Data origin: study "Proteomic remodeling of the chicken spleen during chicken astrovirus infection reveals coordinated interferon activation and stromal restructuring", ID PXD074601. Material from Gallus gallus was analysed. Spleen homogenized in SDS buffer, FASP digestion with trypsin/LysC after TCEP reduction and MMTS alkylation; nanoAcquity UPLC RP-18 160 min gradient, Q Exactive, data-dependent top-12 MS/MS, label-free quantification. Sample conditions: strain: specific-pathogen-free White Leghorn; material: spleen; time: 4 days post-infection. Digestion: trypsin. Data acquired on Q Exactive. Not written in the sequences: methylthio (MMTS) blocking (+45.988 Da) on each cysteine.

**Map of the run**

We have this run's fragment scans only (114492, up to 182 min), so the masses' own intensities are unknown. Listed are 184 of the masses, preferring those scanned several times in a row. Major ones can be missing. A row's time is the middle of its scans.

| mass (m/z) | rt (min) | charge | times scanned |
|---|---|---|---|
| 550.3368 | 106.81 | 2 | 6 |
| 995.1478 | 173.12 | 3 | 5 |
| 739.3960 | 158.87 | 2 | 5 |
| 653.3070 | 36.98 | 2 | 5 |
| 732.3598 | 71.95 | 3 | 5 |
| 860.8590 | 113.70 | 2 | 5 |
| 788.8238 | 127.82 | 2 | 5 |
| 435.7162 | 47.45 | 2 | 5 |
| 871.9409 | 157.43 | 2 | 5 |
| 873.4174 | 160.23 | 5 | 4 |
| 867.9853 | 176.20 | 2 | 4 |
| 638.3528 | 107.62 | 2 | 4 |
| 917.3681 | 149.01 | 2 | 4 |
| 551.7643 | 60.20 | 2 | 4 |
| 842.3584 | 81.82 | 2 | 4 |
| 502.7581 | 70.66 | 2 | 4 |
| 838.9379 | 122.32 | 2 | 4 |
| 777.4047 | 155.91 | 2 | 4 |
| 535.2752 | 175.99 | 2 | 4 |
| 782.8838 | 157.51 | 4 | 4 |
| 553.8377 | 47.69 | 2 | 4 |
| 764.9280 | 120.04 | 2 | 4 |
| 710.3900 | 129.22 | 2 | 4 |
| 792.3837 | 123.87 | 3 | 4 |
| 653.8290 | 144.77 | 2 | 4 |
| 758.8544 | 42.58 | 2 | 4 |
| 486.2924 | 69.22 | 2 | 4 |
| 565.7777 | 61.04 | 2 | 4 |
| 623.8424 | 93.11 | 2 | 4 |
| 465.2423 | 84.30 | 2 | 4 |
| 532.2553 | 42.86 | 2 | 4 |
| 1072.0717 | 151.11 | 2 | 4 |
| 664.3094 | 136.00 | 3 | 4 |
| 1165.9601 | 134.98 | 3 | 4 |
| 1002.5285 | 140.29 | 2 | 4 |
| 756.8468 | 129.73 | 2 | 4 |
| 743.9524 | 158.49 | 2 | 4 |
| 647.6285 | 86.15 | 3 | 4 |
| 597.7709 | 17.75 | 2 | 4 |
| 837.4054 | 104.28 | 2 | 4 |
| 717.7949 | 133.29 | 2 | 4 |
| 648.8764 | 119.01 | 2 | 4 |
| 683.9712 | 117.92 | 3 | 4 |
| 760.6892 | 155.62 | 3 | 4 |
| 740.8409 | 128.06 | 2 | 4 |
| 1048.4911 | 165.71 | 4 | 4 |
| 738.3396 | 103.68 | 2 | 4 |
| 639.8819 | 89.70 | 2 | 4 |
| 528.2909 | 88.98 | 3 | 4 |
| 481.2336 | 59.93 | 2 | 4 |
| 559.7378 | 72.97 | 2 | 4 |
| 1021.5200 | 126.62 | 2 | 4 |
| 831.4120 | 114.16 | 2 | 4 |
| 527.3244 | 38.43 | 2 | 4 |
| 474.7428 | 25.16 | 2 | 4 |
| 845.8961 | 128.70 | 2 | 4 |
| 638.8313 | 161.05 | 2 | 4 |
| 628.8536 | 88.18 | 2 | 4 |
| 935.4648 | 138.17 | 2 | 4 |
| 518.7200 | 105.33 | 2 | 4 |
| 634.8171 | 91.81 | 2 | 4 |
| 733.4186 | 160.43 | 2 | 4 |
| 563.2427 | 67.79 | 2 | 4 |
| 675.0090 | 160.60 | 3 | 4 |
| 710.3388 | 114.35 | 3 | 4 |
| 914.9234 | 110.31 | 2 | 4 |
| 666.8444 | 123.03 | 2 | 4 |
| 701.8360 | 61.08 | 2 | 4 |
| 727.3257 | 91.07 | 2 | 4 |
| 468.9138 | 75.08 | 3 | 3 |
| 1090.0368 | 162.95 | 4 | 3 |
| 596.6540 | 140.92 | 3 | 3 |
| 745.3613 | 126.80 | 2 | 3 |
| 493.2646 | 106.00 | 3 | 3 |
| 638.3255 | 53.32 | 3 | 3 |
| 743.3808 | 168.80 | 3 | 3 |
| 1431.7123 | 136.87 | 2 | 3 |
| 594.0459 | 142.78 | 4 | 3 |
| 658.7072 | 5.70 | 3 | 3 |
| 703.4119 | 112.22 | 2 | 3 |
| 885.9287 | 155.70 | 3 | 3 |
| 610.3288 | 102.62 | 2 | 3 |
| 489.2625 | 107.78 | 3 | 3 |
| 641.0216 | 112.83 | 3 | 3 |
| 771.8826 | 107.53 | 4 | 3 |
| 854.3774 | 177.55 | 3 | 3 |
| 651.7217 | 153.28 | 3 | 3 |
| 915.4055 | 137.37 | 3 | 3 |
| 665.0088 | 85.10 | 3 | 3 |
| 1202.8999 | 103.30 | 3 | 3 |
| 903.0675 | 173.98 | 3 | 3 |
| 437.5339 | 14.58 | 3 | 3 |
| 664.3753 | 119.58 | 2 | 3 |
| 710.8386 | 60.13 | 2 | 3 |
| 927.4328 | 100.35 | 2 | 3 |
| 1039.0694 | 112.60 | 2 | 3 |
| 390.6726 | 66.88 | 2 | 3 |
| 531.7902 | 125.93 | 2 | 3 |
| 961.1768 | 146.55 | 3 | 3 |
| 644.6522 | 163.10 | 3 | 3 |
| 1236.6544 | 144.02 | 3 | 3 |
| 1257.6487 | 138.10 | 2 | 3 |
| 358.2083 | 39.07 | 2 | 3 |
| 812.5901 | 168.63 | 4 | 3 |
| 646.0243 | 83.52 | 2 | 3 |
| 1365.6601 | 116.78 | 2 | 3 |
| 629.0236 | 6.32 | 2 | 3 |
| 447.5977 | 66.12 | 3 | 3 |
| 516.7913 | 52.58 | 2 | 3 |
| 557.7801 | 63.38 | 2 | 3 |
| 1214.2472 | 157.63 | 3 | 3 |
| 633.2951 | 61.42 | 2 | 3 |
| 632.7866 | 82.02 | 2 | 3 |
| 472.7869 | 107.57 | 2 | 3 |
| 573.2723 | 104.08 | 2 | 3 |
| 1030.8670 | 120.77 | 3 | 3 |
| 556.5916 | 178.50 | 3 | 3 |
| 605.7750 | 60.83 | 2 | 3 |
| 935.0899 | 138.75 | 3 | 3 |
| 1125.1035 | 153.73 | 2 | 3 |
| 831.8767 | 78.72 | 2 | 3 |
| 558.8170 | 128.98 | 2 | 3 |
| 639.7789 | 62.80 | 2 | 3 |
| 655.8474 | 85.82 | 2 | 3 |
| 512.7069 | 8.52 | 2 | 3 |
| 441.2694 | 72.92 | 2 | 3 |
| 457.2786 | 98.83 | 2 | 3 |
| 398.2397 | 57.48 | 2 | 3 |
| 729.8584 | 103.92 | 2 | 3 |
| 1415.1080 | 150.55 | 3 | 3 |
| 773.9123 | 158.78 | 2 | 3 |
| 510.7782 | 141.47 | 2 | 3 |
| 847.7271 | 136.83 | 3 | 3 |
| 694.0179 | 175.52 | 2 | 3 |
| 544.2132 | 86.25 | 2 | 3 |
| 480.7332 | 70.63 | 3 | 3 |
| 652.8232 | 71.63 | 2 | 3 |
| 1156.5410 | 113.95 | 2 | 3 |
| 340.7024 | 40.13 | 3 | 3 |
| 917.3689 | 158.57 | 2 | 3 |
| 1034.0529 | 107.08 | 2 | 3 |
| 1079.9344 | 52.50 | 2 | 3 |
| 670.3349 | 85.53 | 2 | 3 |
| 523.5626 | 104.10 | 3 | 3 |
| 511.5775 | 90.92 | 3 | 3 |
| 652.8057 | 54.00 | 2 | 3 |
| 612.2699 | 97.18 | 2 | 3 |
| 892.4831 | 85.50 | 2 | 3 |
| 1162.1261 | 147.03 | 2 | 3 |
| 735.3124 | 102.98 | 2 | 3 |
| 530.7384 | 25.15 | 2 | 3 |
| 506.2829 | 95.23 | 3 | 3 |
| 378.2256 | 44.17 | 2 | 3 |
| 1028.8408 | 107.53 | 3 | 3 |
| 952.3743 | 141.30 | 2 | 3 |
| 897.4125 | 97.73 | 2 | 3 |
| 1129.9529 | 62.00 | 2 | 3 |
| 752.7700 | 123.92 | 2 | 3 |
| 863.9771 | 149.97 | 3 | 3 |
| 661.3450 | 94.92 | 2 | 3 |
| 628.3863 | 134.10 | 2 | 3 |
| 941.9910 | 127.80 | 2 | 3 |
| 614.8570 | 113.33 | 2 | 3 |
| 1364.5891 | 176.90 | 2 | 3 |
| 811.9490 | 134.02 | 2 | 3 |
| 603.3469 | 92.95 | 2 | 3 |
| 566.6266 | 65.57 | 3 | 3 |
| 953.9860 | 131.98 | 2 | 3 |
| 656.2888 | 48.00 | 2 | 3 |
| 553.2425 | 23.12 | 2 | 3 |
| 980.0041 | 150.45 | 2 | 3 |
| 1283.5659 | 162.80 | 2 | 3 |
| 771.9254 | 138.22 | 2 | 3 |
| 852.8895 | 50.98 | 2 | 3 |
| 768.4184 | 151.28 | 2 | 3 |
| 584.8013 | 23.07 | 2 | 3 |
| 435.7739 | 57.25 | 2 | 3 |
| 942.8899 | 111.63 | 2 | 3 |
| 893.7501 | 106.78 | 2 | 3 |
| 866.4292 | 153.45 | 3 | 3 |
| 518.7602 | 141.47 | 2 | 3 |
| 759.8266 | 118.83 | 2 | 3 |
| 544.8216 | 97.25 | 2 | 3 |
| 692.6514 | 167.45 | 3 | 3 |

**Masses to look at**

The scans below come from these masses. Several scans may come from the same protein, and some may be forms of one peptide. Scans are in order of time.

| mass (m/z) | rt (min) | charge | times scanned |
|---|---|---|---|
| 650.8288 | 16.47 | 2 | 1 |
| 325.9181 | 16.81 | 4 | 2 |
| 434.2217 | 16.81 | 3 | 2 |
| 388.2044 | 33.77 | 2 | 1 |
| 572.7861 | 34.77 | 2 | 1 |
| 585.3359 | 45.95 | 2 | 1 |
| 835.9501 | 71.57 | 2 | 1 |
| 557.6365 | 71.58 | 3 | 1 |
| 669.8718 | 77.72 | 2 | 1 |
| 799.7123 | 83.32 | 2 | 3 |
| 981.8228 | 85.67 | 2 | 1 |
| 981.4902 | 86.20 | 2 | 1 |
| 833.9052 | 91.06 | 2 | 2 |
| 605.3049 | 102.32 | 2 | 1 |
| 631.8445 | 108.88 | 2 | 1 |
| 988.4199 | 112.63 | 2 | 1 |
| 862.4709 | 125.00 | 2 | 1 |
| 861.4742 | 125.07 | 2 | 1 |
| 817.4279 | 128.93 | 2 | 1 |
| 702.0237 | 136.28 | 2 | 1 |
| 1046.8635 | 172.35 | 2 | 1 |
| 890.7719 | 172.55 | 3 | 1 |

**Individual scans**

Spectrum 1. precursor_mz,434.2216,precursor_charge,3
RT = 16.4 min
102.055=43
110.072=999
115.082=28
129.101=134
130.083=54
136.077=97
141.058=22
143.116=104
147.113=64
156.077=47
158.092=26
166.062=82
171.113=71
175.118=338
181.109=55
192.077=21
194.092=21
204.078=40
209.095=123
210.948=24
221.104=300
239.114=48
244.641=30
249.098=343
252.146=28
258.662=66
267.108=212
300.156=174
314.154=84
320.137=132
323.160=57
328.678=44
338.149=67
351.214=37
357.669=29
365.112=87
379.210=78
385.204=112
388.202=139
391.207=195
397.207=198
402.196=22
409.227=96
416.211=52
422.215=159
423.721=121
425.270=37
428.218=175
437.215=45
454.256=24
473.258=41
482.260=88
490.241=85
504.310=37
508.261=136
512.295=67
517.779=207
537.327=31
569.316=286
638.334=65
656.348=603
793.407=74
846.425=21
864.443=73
Assignment: EHAVAHSGSLHR, almost certain
Protein: NCK associated protein 1 like (NCKAP1L, A0A8V1A8Y4)
Matched peaks:
* 175.118 = y1
* 512.295 = y4
* 569.316 = y5
* 656.348 = y6
* 328.678 = y6 2+
* 793.407 = y7
* 397.207 = y7 2+
* 864.443 = y8
* 482.260 = y9 2+
* 517.779 = y10 2+
* 391.207 = y11 3+
* 267.108 = b2
* 338.149 = b3
* 437.215 = b4
* 323.160 = b6 2+
* 158.092 = y1-NH3
* 638.334 = y6-H2O
* 388.202 = y7-H2O 2+
* 423.721 = y8-H2O 2+
* 473.258 = y9-H2O 2+
* 249.098 = b2-H2O
* 320.137 = b3-H2O
* 490.241 = b5-H2O
* 314.154 = b6-H2O 2+
* 357.669 = b7-H2O 2+
* 102.055 = a1
* 239.114 = a2
* 428.218 = prec-H2O 3+
* 171.113 = internal AV
* 379.210 = internal HAVA
* 110.072 = immonium H

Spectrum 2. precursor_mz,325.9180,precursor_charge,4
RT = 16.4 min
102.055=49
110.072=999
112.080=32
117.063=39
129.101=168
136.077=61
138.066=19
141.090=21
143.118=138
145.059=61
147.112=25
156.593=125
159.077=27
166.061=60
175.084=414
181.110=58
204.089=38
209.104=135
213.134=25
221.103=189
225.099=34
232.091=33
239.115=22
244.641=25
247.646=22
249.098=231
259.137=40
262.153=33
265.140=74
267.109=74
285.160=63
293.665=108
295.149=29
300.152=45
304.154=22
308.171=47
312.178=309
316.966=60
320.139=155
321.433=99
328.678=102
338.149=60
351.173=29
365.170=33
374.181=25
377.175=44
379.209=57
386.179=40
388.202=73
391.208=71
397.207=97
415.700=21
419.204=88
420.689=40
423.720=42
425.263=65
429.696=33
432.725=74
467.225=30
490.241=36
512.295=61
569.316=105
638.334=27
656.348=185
Same neutral mass as scan 1, at another charge and at about the same time. Recurring here: that scan's b2, b3, y4, y5, y6, y6 2+, y7 2+ and y11 3+.
Assignment: EHAVAHSGSLHR, almost certain
Protein: NCK associated protein 1 like (NCKAP1L, A0A8V1A8Y4)
Matched peaks:
* 312.178 = y2
* 156.593 = y2 2+
* 425.263 = y3
* 213.134 = y3 2+
* 512.295 = y4
* 569.316 = y5
* 285.160 = y5 2+
* 656.348 = y6
* 328.678 = y6 2+
* 397.207 = y7 2+
* 265.140 = y7 3+
* 432.725 = y8 2+
* 391.208 = y11 3+
* 267.109 = b2
* 338.149 = b3
* 295.149 = y2-NH3
* 247.646 = y4-H2O 2+
* 638.334 = y6-H2O
* 388.202 = y7-H2O 2+
* 423.720 = y8-H2O 2+
* 249.098 = b2-H2O
* 320.139 = b3-H2O
* 419.204 = b4-H2O
* 490.241 = b5-H2O
* 386.179 = b8-H2O 2+
* 429.696 = b9-H2O 2+
* 102.055 = a1
* 239.115 = a2
* 181.110 = internal HA-CO
* 209.104 = internal HA
* 225.099 = internal HS
* 232.091 = internal SGS
* 308.171 = internal HAV
* 379.209 = internal HAVA
* 110.072 = immonium H

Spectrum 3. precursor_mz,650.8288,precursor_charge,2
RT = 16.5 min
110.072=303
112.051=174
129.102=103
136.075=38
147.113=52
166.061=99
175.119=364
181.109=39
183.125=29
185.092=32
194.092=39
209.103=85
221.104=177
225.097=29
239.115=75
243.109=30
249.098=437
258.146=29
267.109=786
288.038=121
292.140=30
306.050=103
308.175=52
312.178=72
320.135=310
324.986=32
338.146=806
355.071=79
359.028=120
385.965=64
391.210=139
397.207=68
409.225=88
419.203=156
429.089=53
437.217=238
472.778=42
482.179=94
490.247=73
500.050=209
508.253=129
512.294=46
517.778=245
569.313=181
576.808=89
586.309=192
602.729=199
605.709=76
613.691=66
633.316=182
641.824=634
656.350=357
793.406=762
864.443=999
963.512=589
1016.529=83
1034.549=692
Same neutral mass as scan 1, in a different charge state and at about the same time. Recurring here: scan 1's y1, y4, y5, y6, y7, y7 2+, y8 and y10 2+.
Assignment: EHAVAHSGSLHR, almost certain
Protein: NCK associated protein 1 like (NCKAP1L, A0A8V1A8Y4)
Matched peaks:
* 175.119 = y1
* 312.178 = y2
* 512.294 = y4
* 569.313 = y5
* 656.350 = y6
* 793.406 = y7
* 397.207 = y7 2+
* 864.443 = y8
* 963.512 = y9
* 1034.549 = y10
* 517.778 = y10 2+
* 586.309 = y11 2+
* 267.109 = b2
* 338.146 = b3
* 437.217 = b4
* 508.253 = b5
* 1016.529 = y10-H2O
* 249.098 = b2-H2O
* 320.135 = b3-H2O
* 419.203 = b4-H2O
* 239.115 = a2
* 641.824 = prec-H2O 2+
* 181.109 = internal HA-CO
* 209.103 = internal HA
* 225.097 = internal HS
* 258.146 = internal GSL
* 110.072 = immonium H

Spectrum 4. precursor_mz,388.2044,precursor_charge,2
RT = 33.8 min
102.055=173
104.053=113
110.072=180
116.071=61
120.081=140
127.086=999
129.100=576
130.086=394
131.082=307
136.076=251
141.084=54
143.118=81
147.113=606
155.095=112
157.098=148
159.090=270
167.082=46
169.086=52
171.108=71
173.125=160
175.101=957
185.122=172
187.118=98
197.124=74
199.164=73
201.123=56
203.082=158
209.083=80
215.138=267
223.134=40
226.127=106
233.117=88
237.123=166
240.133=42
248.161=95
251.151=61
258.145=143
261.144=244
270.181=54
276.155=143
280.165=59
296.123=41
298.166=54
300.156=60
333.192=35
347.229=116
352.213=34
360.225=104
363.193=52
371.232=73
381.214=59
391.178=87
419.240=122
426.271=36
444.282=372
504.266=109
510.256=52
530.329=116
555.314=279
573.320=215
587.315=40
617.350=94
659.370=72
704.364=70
Assignment: AMEPSIK, almost certain
Protein: NCK associated protein 1 like (NCKAP1L, A0A8V1A8Y4)
Matched peaks:
* 147.113 = y1
* 347.229 = y3
* 444.282 = y4
* 573.320 = y5
* 704.364 = y6
* 203.082 = b2
* 130.086 = y1-NH3
* 426.271 = y4-H2O
* 555.314 = y5-H2O
* 102.055 = immonium E
* 104.053 = immonium M

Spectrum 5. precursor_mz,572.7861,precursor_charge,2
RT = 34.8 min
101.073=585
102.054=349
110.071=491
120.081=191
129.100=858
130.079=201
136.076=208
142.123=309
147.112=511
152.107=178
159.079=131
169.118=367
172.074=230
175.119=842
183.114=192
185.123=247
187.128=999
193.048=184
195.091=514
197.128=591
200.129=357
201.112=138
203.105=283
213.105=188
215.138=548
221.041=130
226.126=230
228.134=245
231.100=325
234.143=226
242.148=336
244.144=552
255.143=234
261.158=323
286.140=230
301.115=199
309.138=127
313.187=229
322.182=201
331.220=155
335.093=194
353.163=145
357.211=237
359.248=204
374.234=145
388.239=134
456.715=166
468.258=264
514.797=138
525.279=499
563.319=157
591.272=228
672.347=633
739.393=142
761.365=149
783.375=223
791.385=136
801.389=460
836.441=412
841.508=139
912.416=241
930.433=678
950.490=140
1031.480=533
Assignment: LTEEFGPHSK, almost certain
Protein: NCK associated protein 1 like (NCKAP1L, A0A8V1A8Y4)
Matched peaks:
* 147.112 = y1
* 234.143 = y2
* 468.258 = y4
* 525.279 = y5
* 672.347 = y6
* 801.389 = y7
* 930.433 = y8
* 1031.480 = y9
* 215.138 = b2
* 783.375 = y7-H2O
* 912.416 = y8-H2O
* 456.715 = y8-H2O 2+
* 197.128 = b2-H2O
* 102.054 = immonium E
* 110.071 = immonium H
* 120.081 = immonium F

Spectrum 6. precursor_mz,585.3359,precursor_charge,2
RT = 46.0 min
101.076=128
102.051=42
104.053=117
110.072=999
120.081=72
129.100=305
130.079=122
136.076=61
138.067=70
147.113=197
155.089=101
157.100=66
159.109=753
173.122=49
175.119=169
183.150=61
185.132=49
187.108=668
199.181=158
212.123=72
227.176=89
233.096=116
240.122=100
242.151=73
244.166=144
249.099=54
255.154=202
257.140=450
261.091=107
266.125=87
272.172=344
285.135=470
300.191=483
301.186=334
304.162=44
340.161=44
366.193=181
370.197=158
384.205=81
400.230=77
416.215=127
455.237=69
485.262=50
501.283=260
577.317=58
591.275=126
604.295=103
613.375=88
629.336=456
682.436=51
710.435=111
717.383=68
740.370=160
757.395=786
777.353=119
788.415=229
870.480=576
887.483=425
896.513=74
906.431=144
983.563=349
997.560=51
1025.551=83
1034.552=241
Assignment: SVLLQQTQPR, almost certain
Protein: NCK associated protein 1 like (NCKAP1L, A0A8V1A8Y4)
Matched peaks:
* 175.119 = y1
* 272.172 = y2
* 400.230 = y3
* 501.283 = y4
* 629.336 = y5
* 757.395 = y6
* 870.480 = y7
* 983.563 = y8
* 187.108 = b2
* 300.191 = b3
* 740.370 = y6-NH3
* 370.197 = y6-H2O 2+

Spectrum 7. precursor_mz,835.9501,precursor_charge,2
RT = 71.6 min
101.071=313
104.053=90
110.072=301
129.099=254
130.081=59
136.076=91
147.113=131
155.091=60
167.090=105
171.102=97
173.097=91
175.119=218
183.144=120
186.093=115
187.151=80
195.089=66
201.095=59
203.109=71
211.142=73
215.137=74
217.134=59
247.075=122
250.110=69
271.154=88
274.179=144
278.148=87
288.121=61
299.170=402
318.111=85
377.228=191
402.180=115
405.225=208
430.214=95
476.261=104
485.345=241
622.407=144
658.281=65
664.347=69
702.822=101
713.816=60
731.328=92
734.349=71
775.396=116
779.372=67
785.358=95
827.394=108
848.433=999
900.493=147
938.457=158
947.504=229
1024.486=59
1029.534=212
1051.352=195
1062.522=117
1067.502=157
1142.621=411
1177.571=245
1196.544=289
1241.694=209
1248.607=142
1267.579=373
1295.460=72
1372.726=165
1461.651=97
Assignment: LGQMVLEYDHPLKK, almost certain
Protein: NCK associated protein 1 like (NCKAP1L, A0A8V1A8Y4)
Matched peaks:
* 147.113 = y1
* 485.345 = y4
* 622.407 = y5
* 900.493 = y7
* 1029.534 = y8
* 1142.621 = y9
* 1241.694 = y10
* 1372.726 = y11
* 299.170 = b3
* 430.214 = b4
* 101.071 = immonium Q
* 104.053 = immonium M
* 110.072 = immonium H
* 136.076 = immonium Y

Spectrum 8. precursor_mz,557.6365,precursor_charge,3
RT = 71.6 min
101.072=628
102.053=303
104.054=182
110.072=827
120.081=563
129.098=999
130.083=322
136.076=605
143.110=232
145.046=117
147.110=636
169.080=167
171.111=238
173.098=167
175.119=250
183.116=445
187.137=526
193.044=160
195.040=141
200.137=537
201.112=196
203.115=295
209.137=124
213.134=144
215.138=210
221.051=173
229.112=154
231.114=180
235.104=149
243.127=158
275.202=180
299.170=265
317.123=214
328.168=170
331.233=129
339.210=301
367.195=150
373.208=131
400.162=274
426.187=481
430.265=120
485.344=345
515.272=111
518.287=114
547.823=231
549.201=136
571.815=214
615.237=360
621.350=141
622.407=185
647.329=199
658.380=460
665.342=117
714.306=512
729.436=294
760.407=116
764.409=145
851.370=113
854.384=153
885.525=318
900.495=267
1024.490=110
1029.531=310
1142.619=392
The same neutral mass as scan 7, at another charge and at about the same time. The peaks in common include that scan's b3, y4, y5, y7, y8 and y9.
Assignment: LGQMVLEYDHPLKK, almost certain
Protein: NCK associated protein 1 like (NCKAP1L, A0A8V1A8Y4)
Matched peaks:
* 275.202 = y2
* 485.344 = y4
* 622.407 = y5
* 900.495 = y7
* 1029.531 = y8
* 515.272 = y8 2+
* 1142.619 = y9
* 571.815 = y9 2+
* 621.350 = y10 2+
* 171.111 = b2
* 299.170 = b3
* 101.072 = immonium Q
* 104.054 = immonium M
* 110.072 = immonium H
* 136.076 = immonium Y

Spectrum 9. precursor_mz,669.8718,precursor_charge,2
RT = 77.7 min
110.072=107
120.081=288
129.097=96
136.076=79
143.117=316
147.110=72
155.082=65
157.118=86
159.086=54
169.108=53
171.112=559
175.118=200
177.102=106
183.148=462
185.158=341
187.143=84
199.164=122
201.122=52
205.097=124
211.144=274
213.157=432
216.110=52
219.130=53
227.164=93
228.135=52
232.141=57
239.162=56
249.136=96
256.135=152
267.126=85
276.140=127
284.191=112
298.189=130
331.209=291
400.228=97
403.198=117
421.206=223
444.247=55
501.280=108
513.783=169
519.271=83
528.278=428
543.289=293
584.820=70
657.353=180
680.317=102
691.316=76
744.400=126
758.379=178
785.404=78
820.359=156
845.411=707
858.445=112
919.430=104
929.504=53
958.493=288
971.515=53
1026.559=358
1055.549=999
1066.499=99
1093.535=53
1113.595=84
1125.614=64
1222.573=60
Assignment: AVLPLSTNPDVGR, almost certain
Protein: NCK associated protein 1 like (NCKAP1L, A0A8V1A8Y4)
Matched peaks:
* 175.118 = y1
* 232.141 = y2
* 331.209 = y3
* 543.289 = y5
* 758.379 = y7
* 845.411 = y8
* 958.493 = y9
* 1055.549 = y10
* 528.278 = y10 2+
* 584.820 = y11 2+
* 171.112 = b2
* 519.271 = y10-H2O 2+
* 143.117 = a2
* 183.148 = internal LP-CO
* 201.122 = internal LS
* 211.144 = internal LP

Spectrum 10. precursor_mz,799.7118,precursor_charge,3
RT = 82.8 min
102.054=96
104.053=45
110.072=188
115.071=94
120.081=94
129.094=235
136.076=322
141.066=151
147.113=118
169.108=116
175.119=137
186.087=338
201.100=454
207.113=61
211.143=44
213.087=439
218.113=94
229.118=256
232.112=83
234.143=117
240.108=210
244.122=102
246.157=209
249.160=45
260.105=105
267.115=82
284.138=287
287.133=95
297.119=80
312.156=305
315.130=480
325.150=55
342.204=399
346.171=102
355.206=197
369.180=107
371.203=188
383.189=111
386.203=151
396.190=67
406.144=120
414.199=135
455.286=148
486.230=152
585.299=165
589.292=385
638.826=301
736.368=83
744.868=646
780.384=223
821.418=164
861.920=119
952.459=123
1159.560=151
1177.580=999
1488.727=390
Assignment: GGAEVQMYAPDVPQMHVVDHSK selected as M+2, almost certain
Protein: Glutamine amidotransferase like class 1 domain containing 3A (GATD3A, A0A8V0YK93)
Matched peaks:
* 147.113 = y1
* 234.143 = y2
* 371.203 = y3
* 486.230 = y4
* 585.299 = y5
* 821.418 = y7
* 952.459 = y8
* 1177.580 = y10
* 589.292 = y10 2+
* 638.826 = y11 2+
* 1488.727 = y13
* 744.868 = y13 2+
* 780.384 = y14 2+
* 861.920 = y15 2+
* 186.087 = b3
* 315.130 = b4
* 414.199 = b5
* 1159.560 = y10-H2O
* 297.119 = b4-H2O
* 396.190 = b5-H2O
* 287.133 = a4
* 386.203 = a5
* 213.087 = internal PD
* 229.118 = internal EV
* 232.112 = internal QM-CO
* 260.105 = internal QM
* 312.156 = internal PDV
* 383.189 = internal APDV
* 102.054 = immonium E
* 104.053 = immonium M
* 110.072 = immonium H
* 136.076 = immonium Y

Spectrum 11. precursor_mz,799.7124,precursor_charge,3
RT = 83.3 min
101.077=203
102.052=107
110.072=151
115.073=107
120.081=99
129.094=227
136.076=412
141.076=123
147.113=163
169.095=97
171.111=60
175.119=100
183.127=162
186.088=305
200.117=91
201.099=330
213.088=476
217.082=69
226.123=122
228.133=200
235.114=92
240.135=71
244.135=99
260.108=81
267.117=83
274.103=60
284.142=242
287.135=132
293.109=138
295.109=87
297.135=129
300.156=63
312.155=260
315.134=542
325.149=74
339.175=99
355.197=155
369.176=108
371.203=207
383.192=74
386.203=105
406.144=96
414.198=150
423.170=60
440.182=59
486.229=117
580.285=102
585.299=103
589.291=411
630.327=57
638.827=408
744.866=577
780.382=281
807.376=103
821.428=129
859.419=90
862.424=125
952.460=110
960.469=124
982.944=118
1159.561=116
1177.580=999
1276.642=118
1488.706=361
Assignment: GGAEVQMYAPDVPQMHVVDHSK selected as M+2, almost certain
Protein: Glutamine amidotransferase like class 1 domain containing 3A (GATD3A, A0A8V0YK93)
Matched peaks:
* 147.113 = y1
* 371.203 = y3
* 486.229 = y4
* 585.299 = y5
* 821.428 = y7
* 952.460 = y8
* 1177.580 = y10
* 589.291 = y10 2+
* 1276.642 = y11
* 638.827 = y11 2+
* 744.866 = y13 2+
* 780.382 = y14 2+
* 186.088 = b3
* 414.198 = b5
* 1159.561 = y10-H2O
* 580.285 = y10-H2O 2+
* 982.944 = y17-NH3 2+
* 386.203 = a5
* 213.088 = internal PD
* 228.133 = internal VQ
* 260.108 = internal QM
* 267.117 = internal MY-CO
* 295.109 = internal MY
* 300.156 = internal AEV
* 312.155 = internal PDV
* 383.192 = internal APDV
* 423.170 = internal QMY
* 110.072 = immonium H
* 136.076 = immonium Y

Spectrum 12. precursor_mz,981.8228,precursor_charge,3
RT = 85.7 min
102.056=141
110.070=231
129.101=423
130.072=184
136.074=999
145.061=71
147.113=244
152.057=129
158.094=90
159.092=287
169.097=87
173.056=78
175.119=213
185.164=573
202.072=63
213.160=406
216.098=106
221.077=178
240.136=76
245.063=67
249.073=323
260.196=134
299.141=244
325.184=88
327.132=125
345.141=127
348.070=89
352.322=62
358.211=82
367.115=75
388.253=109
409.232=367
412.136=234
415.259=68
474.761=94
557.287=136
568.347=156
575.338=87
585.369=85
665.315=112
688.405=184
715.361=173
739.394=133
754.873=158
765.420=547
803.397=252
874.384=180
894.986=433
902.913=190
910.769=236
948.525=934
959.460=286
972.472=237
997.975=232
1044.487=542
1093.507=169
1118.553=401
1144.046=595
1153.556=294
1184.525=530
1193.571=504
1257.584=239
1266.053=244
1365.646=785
Assignment: VLSGAEVTVGHEEEEGGKWPYAGTAGAIK selected as M+1, highly likely
Protein: Glutamine amidotransferase like class 1 domain containing 3A (GATD3A, A0A8V0YK93)
Matched peaks:
* 147.113 = y1
* 260.196 = y2
* 388.253 = y4
* 688.405 = y8
* 948.525 = y10
* 474.761 = y10 2+
* 1144.046 = y22 2+
* 1193.571 = y23 2+
* 1365.646 = y27 2+
* 910.769 = y27 3+
* 213.160 = b2
* 557.287 = b6
* 997.975 = b19 2+
* 129.101 = y1-H2O
* 739.394 = b8-H2O
* 185.164 = a2
* 145.061 = internal SG
* 216.098 = internal SGA
* 345.141 = internal SGAE
* 102.056 = immonium E
* 110.070 = immonium H
* 136.074 = immonium Y
* 159.092 = immonium W

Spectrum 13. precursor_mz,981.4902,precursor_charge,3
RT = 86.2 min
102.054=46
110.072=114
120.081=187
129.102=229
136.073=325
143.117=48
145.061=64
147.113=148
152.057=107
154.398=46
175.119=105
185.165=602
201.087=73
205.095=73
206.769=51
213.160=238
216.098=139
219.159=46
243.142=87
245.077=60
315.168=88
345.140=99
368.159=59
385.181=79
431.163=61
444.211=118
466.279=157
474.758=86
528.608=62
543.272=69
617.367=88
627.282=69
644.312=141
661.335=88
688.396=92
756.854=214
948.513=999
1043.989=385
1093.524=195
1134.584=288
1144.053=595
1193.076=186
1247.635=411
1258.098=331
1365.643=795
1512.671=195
Assignment: VLSGAEVTVGHEEEEGGKWPYAGTAGAIK, highly likely
Protein: Glutamine amidotransferase like class 1 domain containing 3A (GATD3A, A0A8V0YK93)
Matched peaks:
* 147.113 = y1
* 617.367 = y7
* 688.396 = y8
* 948.513 = y10
* 474.758 = y10 2+
* 1134.584 = y11
* 1043.989 = y20 2+
* 1093.524 = y21 2+
* 1144.053 = y22 2+
* 1258.098 = y24 2+
* 1365.643 = y27 2+
* 213.160 = b2
* 129.102 = y1-H2O
* 185.165 = a2
* 145.061 = internal SG
* 201.087 = internal AE
* 216.098 = internal SGA
* 243.142 = internal GGK
* 345.140 = internal SGAE
* 102.054 = immonium E
* 110.072 = immonium H

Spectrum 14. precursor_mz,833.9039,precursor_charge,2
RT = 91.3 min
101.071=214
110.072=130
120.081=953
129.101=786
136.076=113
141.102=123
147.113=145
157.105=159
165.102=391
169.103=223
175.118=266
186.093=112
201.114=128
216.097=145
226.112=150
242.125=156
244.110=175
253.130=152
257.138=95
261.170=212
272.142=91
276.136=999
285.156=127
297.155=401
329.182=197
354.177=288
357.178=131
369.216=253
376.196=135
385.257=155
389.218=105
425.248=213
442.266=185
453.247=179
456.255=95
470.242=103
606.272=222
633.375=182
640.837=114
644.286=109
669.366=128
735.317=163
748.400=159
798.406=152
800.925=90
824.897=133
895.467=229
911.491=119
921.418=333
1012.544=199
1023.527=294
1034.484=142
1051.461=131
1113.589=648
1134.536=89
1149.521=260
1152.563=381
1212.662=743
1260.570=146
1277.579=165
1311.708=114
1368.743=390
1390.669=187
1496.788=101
Assignment: GVDDKEQFDFTPLR, highly likely
Protein: NCK associated protein 1 like (NCKAP1L, A0A8V1A8Y4)
Matched peaks:
* 175.118 = y1
* 385.257 = y3
* 633.375 = y5
* 748.400 = y6
* 895.467 = y7
* 1023.527 = y8
* 1152.563 = y9
* 640.837 = y10 2+
* 644.286 = b6
* 129.101 = a2
* 824.897 = prec-H2O 2+
* 101.071 = immonium Q
* 120.081 = immonium F
Probably mixed in: FQIQDISVETEDNK, 2+, precursor 833.40. Ions: y1 147.113, b2 276.136, b3 389.218, y5 606.272, y6 735.317, y8 921.418, y10 1149.521, y11 1277.579, y12 1390.669

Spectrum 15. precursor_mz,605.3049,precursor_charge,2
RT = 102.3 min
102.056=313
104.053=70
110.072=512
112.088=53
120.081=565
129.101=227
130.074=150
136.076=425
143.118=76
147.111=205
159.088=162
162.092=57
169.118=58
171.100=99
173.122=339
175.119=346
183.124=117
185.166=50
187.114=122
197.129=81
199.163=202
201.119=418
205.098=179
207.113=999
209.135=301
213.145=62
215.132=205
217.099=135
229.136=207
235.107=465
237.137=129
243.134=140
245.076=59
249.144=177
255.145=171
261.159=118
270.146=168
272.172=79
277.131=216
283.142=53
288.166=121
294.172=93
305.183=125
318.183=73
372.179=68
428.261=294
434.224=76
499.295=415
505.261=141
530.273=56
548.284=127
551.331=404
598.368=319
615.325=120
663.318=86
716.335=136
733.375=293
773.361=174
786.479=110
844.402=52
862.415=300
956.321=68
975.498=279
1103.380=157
Assignment: SFLEEVAEASK, almost certain
Protein: Nesprin-3 (SYNE3, A0A8V0Z625)
Matched peaks:
* 147.111 = y1
* 305.183 = y3
* 434.224 = y4
* 505.261 = y5
* 733.375 = y7
* 862.415 = y8
* 975.498 = y9
* 235.107 = b2
* 129.101 = y1-H2O
* 844.402 = y8-H2O
* 217.099 = b2-H2O
* 207.113 = a2
* 372.179 = internal LEE
* 102.056 = immonium E
* 120.081 = immonium F

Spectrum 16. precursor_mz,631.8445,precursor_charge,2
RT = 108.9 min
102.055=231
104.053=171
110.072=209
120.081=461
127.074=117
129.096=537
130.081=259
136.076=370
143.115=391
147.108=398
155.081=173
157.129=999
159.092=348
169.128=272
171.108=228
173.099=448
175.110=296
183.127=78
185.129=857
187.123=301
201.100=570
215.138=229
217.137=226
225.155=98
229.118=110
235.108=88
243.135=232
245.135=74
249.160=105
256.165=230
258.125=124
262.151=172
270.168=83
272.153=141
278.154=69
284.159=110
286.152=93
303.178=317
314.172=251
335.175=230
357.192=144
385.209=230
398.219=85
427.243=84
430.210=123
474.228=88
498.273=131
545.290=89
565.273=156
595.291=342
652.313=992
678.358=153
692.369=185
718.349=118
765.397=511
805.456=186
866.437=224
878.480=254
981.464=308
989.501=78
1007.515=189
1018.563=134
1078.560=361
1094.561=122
Assignment: ALAELIGPYGMK, almost certain
Protein: NCK associated protein 1 like (NCKAP1L, A0A8V1A8Y4)
Matched peaks:
* 278.154 = y2
* 335.175 = y3
* 595.291 = y5
* 652.313 = y6
* 765.397 = y7
* 878.480 = y8
* 1007.515 = y9
* 1078.560 = y10
* 185.129 = b2
* 256.165 = b3
* 385.209 = b4
* 314.172 = internal LAE
* 102.055 = immonium E
* 104.053 = immonium M
* 136.076 = immonium Y

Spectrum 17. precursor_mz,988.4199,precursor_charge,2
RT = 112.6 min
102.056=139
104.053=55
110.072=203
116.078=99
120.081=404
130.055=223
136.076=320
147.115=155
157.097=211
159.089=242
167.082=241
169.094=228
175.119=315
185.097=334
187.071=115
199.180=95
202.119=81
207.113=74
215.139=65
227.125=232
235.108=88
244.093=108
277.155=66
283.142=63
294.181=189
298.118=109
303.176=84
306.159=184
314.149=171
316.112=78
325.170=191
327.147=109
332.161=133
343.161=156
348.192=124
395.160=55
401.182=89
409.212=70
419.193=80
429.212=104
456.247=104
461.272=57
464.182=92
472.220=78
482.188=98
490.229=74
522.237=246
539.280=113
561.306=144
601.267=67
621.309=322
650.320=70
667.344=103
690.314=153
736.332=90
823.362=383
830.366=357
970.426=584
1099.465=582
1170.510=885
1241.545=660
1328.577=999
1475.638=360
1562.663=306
Assignment: EGEPSFSAAEFSDVSEMR selected as M+1, almost certain
Protein: NCK associated protein 1 like (NCKAP1L, A0A8V1A8Y4)
Matched peaks:
* 175.119 = y1
* 306.159 = y2
* 522.237 = y4
* 621.309 = y5
* 736.332 = y6
* 823.362 = y7
* 970.426 = y8
* 1099.465 = y9
* 1170.510 = y10
* 1241.545 = y11
* 1328.577 = y12
* 1475.638 = y13
* 1562.663 = y14
* 830.366 = y15 2+
* 187.071 = b2
* 316.112 = b3
* 395.160 = b4-H2O
* 482.188 = b5-H2O
* 102.056 = a1
* 207.113 = internal SF-CO
* 235.108 = internal SF
* 314.149 = internal PSF-H2O
* 332.161 = internal PSF
* 419.193 = internal PSFS
* 490.229 = internal PSFSA
* 104.053 = immonium M
* 120.081 = immonium F

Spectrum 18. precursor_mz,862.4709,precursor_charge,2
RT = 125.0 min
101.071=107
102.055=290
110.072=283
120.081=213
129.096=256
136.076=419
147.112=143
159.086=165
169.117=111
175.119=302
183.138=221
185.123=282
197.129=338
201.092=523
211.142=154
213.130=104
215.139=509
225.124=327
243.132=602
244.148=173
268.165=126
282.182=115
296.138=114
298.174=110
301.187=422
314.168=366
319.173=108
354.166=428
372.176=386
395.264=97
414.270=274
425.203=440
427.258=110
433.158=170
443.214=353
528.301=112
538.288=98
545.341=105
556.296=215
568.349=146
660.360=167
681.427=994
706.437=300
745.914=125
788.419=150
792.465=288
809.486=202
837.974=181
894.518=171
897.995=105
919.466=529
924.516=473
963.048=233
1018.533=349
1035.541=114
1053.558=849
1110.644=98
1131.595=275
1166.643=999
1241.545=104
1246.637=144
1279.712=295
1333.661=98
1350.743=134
Assignment: ELEALLEDQPGLLGPK selected as M+2, almost certain
Protein: NCK associated protein 1 like (NCKAP1L, A0A8V1A8Y4)
Matched peaks:
* 147.112 = y1
* 301.187 = y3
* 414.270 = y4
* 681.427 = y7
* 809.486 = y8
* 924.516 = y9
* 1053.558 = y10
* 1166.643 = y11
* 1279.712 = y12
* 1350.743 = y13
* 243.132 = b2
* 372.176 = b3
* 443.214 = b4
* 556.296 = b5
* 792.465 = y8-NH3
* 1035.541 = y10-H2O
* 788.419 = y15-NH3 2+
* 225.124 = b2-H2O
* 354.166 = b3-H2O
* 425.203 = b4-H2O
* 538.288 = b5-H2O
* 102.055 = a1
* 215.139 = a2
* 528.301 = a5
* 268.165 = internal PGL
* 314.168 = internal LEA
* 427.258 = internal LEAL
* 101.071 = immonium Q

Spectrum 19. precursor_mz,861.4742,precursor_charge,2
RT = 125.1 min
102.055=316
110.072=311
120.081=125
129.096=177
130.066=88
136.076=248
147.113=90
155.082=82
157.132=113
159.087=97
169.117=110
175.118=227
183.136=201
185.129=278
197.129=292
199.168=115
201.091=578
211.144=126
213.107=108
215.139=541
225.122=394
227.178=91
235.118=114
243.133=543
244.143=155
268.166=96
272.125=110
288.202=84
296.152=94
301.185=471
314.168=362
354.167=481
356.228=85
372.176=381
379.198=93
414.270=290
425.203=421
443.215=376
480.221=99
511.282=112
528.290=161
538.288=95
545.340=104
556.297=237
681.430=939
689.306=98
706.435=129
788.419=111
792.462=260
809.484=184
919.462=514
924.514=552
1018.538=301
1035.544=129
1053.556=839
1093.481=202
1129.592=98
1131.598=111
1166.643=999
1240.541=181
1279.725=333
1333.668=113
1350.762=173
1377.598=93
Assignment: ELEALLEDQPGLLGPK, highly likely
Protein: NCK associated protein 1 like (NCKAP1L, A0A8V1A8Y4)
Matched peaks:
* 147.113 = y1
* 301.185 = y3
* 414.270 = y4
* 681.430 = y7
* 809.484 = y8
* 924.514 = y9
* 1053.556 = y10
* 1166.643 = y11
* 1279.725 = y12
* 1350.762 = y13
* 243.133 = b2
* 372.176 = b3
* 443.215 = b4
* 556.297 = b5
* 792.462 = y8-NH3
* 1035.544 = y10-H2O
* 225.122 = b2-H2O
* 354.167 = b3-H2O
* 425.203 = b4-H2O
* 538.288 = b5-H2O
* 102.055 = a1
* 215.139 = a2
* 155.082 = internal PG
* 157.132 = internal AL-CO
* 185.129 = internal AL
* 268.166 = internal PGL

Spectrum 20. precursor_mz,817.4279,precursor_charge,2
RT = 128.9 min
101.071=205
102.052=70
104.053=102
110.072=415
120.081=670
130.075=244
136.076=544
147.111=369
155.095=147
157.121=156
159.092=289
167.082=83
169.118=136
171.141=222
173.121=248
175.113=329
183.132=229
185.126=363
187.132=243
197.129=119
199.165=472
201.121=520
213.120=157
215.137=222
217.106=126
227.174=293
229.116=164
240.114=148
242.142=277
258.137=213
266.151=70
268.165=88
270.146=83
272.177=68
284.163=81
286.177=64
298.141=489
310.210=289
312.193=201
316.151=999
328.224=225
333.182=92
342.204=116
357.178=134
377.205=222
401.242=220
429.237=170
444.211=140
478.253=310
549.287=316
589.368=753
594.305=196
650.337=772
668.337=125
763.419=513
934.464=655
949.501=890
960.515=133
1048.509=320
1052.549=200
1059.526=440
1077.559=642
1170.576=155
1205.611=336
Assignment: LSDLQQWITATTEK, almost certain
Protein: Nesprin-3 (SYNE3, A0A8V0Z625)
Matched peaks:
* 147.111 = y1
* 377.205 = y3
* 478.253 = y4
* 549.287 = y5
* 650.337 = y6
* 763.419 = y7
* 949.501 = y8
* 1077.559 = y9
* 1205.611 = y10
* 201.121 = b2
* 316.151 = b3
* 429.237 = b4
* 594.305 = y10-H2O 2+
* 298.141 = b3-H2O
* 668.337 = b6-NH3
* 401.242 = a4
* 268.165 = internal ITA-H2O
* 286.177 = internal ITA
* 357.178 = internal DLQ
* 444.211 = internal SDLQ
* 101.071 = immonium Q
* 159.092 = immonium W

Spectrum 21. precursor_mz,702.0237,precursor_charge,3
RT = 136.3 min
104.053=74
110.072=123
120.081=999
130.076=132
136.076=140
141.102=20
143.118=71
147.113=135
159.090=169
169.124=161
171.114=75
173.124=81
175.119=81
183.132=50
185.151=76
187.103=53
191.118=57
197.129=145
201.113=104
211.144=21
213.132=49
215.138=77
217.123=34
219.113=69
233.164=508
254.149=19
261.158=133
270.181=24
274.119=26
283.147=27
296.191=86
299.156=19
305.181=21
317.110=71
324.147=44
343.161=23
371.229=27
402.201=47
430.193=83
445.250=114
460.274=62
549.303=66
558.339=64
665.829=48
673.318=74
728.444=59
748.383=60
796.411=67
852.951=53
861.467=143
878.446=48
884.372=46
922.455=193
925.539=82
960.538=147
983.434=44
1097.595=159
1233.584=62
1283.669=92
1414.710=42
Assignment: FLSDNLMWHVSSQVAELK, almost certain
Protein: NCK associated protein 1 like (NCKAP1L, A0A8V1A8Y4)
Matched peaks:
* 147.113 = y1
* 460.274 = y4
* 861.467 = y8
* 960.538 = y9
* 1097.595 = y10
* 549.303 = y10 2+
* 1283.669 = y11
* 1414.710 = y12
* 922.455 = y16 2+
* 261.158 = b2
* 371.229 = y3-H2O
* 673.318 = b6-NH3
* 233.164 = a2
* 143.118 = internal VA-CO
* 171.114 = internal VA
* 317.110 = internal SDN
* 324.147 = internal WH
* 343.161 = internal DNL
* 402.201 = internal VSSQ
* 430.193 = internal LSDN
* 104.053 = immonium M
* 110.072 = immonium H
* 120.081 = immonium F
* 159.090 = immonium W

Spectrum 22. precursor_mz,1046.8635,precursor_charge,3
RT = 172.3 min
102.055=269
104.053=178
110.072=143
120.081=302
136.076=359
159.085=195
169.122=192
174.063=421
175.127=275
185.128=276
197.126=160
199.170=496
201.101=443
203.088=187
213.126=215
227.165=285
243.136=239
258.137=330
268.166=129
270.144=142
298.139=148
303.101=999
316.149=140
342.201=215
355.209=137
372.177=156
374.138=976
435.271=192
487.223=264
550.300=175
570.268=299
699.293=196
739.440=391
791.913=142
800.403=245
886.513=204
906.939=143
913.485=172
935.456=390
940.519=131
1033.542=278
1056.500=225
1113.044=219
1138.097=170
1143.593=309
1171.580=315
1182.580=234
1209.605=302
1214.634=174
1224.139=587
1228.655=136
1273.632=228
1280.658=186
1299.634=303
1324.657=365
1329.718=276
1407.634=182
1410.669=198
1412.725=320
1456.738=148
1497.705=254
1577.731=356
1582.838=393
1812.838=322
Assignment: LLDSLEELLAEVSDLSDLCFFPRPLEK selected as M+1, highly likely
Protein: NCK associated protein 1 like (NCKAP1L, A0A8V1A8Y4)
Matched peaks:
* 739.440 = y6
* 886.513 = y7
* 1182.580 = y9
* 1410.669 = y11
* 1497.705 = y12
* 1812.838 = y15
* 906.939 = y15 2+
* 1056.500 = y18 2+
* 1113.044 = y19 2+
* 342.201 = b3
* 800.403 = b7
* 913.485 = b8
* 1412.725 = b13
* 102.055 = immonium E
* 120.081 = immonium F

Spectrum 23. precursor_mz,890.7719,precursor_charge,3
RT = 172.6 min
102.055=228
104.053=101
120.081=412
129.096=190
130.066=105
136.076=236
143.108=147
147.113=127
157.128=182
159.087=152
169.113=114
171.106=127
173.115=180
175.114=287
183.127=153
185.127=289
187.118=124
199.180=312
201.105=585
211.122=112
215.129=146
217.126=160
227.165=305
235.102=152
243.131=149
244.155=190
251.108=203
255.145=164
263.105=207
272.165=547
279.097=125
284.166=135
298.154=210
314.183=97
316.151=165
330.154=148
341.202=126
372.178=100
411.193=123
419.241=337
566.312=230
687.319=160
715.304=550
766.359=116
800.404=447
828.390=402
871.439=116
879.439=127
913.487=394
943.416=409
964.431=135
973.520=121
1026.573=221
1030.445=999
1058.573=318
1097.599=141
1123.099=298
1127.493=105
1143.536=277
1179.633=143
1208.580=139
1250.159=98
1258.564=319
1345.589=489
Assignment: LLDSLEELLAEVSDLSDLCFFPR, almost certain
Protein: NCK associated protein 1 like (NCKAP1L, A0A8V1A8Y4)
Matched peaks:
* 419.241 = y3
* 566.312 = y4
* 715.304 = y5
* 828.390 = y6
* 943.416 = y7
* 1030.445 = y8
* 1143.536 = y9
* 1258.564 = y10
* 1345.589 = y11
* 800.404 = b7
* 913.487 = b8
* 1026.573 = b9
* 1097.599 = b10
* 255.145 = y2-NH3
* 199.180 = a2
* 185.127 = internal LA
* 316.151 = internal LDS
* 372.178 = internal LEE
* 102.055 = immonium E
* 120.081 = immonium F

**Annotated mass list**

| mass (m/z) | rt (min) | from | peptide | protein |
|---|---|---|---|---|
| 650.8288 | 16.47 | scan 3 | EHAVAHSGSLHR | NCKAP1L |
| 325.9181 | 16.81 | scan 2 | EHAVAHSGSLHR | NCKAP1L |
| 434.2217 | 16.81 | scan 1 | EHAVAHSGSLHR | NCKAP1L |
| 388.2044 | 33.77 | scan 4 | AMEPSIK | NCKAP1L |
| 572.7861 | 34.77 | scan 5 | LTEEFGPHSK | NCKAP1L |
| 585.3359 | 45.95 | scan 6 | SVLLQQTQPR | NCKAP1L |
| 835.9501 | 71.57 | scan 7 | LGQMVLEYDHPLKK | NCKAP1L |
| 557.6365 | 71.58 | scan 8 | LGQMVLEYDHPLKK | NCKAP1L |
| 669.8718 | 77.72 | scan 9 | AVLPLSTNPDVGR | NCKAP1L |
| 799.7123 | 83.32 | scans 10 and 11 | GGAEVQMYAPDVPQMHVVDHSK selected as M+2 | GATD3A |
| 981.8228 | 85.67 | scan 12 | VLSGAEVTVGHEEEEGGKWPYAGTAGAIK selected as M+1 | GATD3A |
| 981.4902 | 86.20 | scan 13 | VLSGAEVTVGHEEEEGGKWPYAGTAGAIK | GATD3A |
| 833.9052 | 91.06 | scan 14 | GVDDKEQFDFTPLR | NCKAP1L |
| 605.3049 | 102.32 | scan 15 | SFLEEVAEASK | SYNE3 |
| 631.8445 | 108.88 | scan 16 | ALAELIGPYGMK | NCKAP1L |
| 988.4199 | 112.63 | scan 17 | EGEPSFSAAEFSDVSEMR selected as M+1 | NCKAP1L |
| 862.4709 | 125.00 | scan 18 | ELEALLEDQPGLLGPK selected as M+2 | NCKAP1L |
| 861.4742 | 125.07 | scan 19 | ELEALLEDQPGLLGPK | NCKAP1L |
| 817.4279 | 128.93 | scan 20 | LSDLQQWITATTEK | SYNE3 |
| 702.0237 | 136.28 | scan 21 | FLSDNLMWHVSSQVAELK | NCKAP1L |
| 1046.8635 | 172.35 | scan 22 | LLDSLEELLAEVSDLSDLCFFPRPLEK selected as M+1 | NCKAP1L |
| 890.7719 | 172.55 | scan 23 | LLDSLEELLAEVSDLSDLCFFPR | NCKAP1L |

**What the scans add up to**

- Scans 1, 2, 3, 4, 5, 6, 7, 8, 9, 14, 16, 17, 18, 19, 21, 22 and 23: 13 peptides of NCK associated protein 1 like (NCKAP1L, A0A8V1A8Y4). These scans cover residues 116-122, 242-265, 393-404, 416-431, 539-552, 567-579, 590-616, 832-841 and 885-932 of its 1196 residues.
- Scans 10, 11, 12 and 13: 2 peptides of Glutamine amidotransferase like class 1 domain containing 3A (GATD3A, A0A8V0YK93). These scans cover residues 64-85 and 177-205 of its 274 residues.
- Scans 15 and 20: 2 peptides of Nesprin-3 (SYNE3, A0A8V0Z625). These scans cover residues 526-536 and 666-679 of its 974 residues.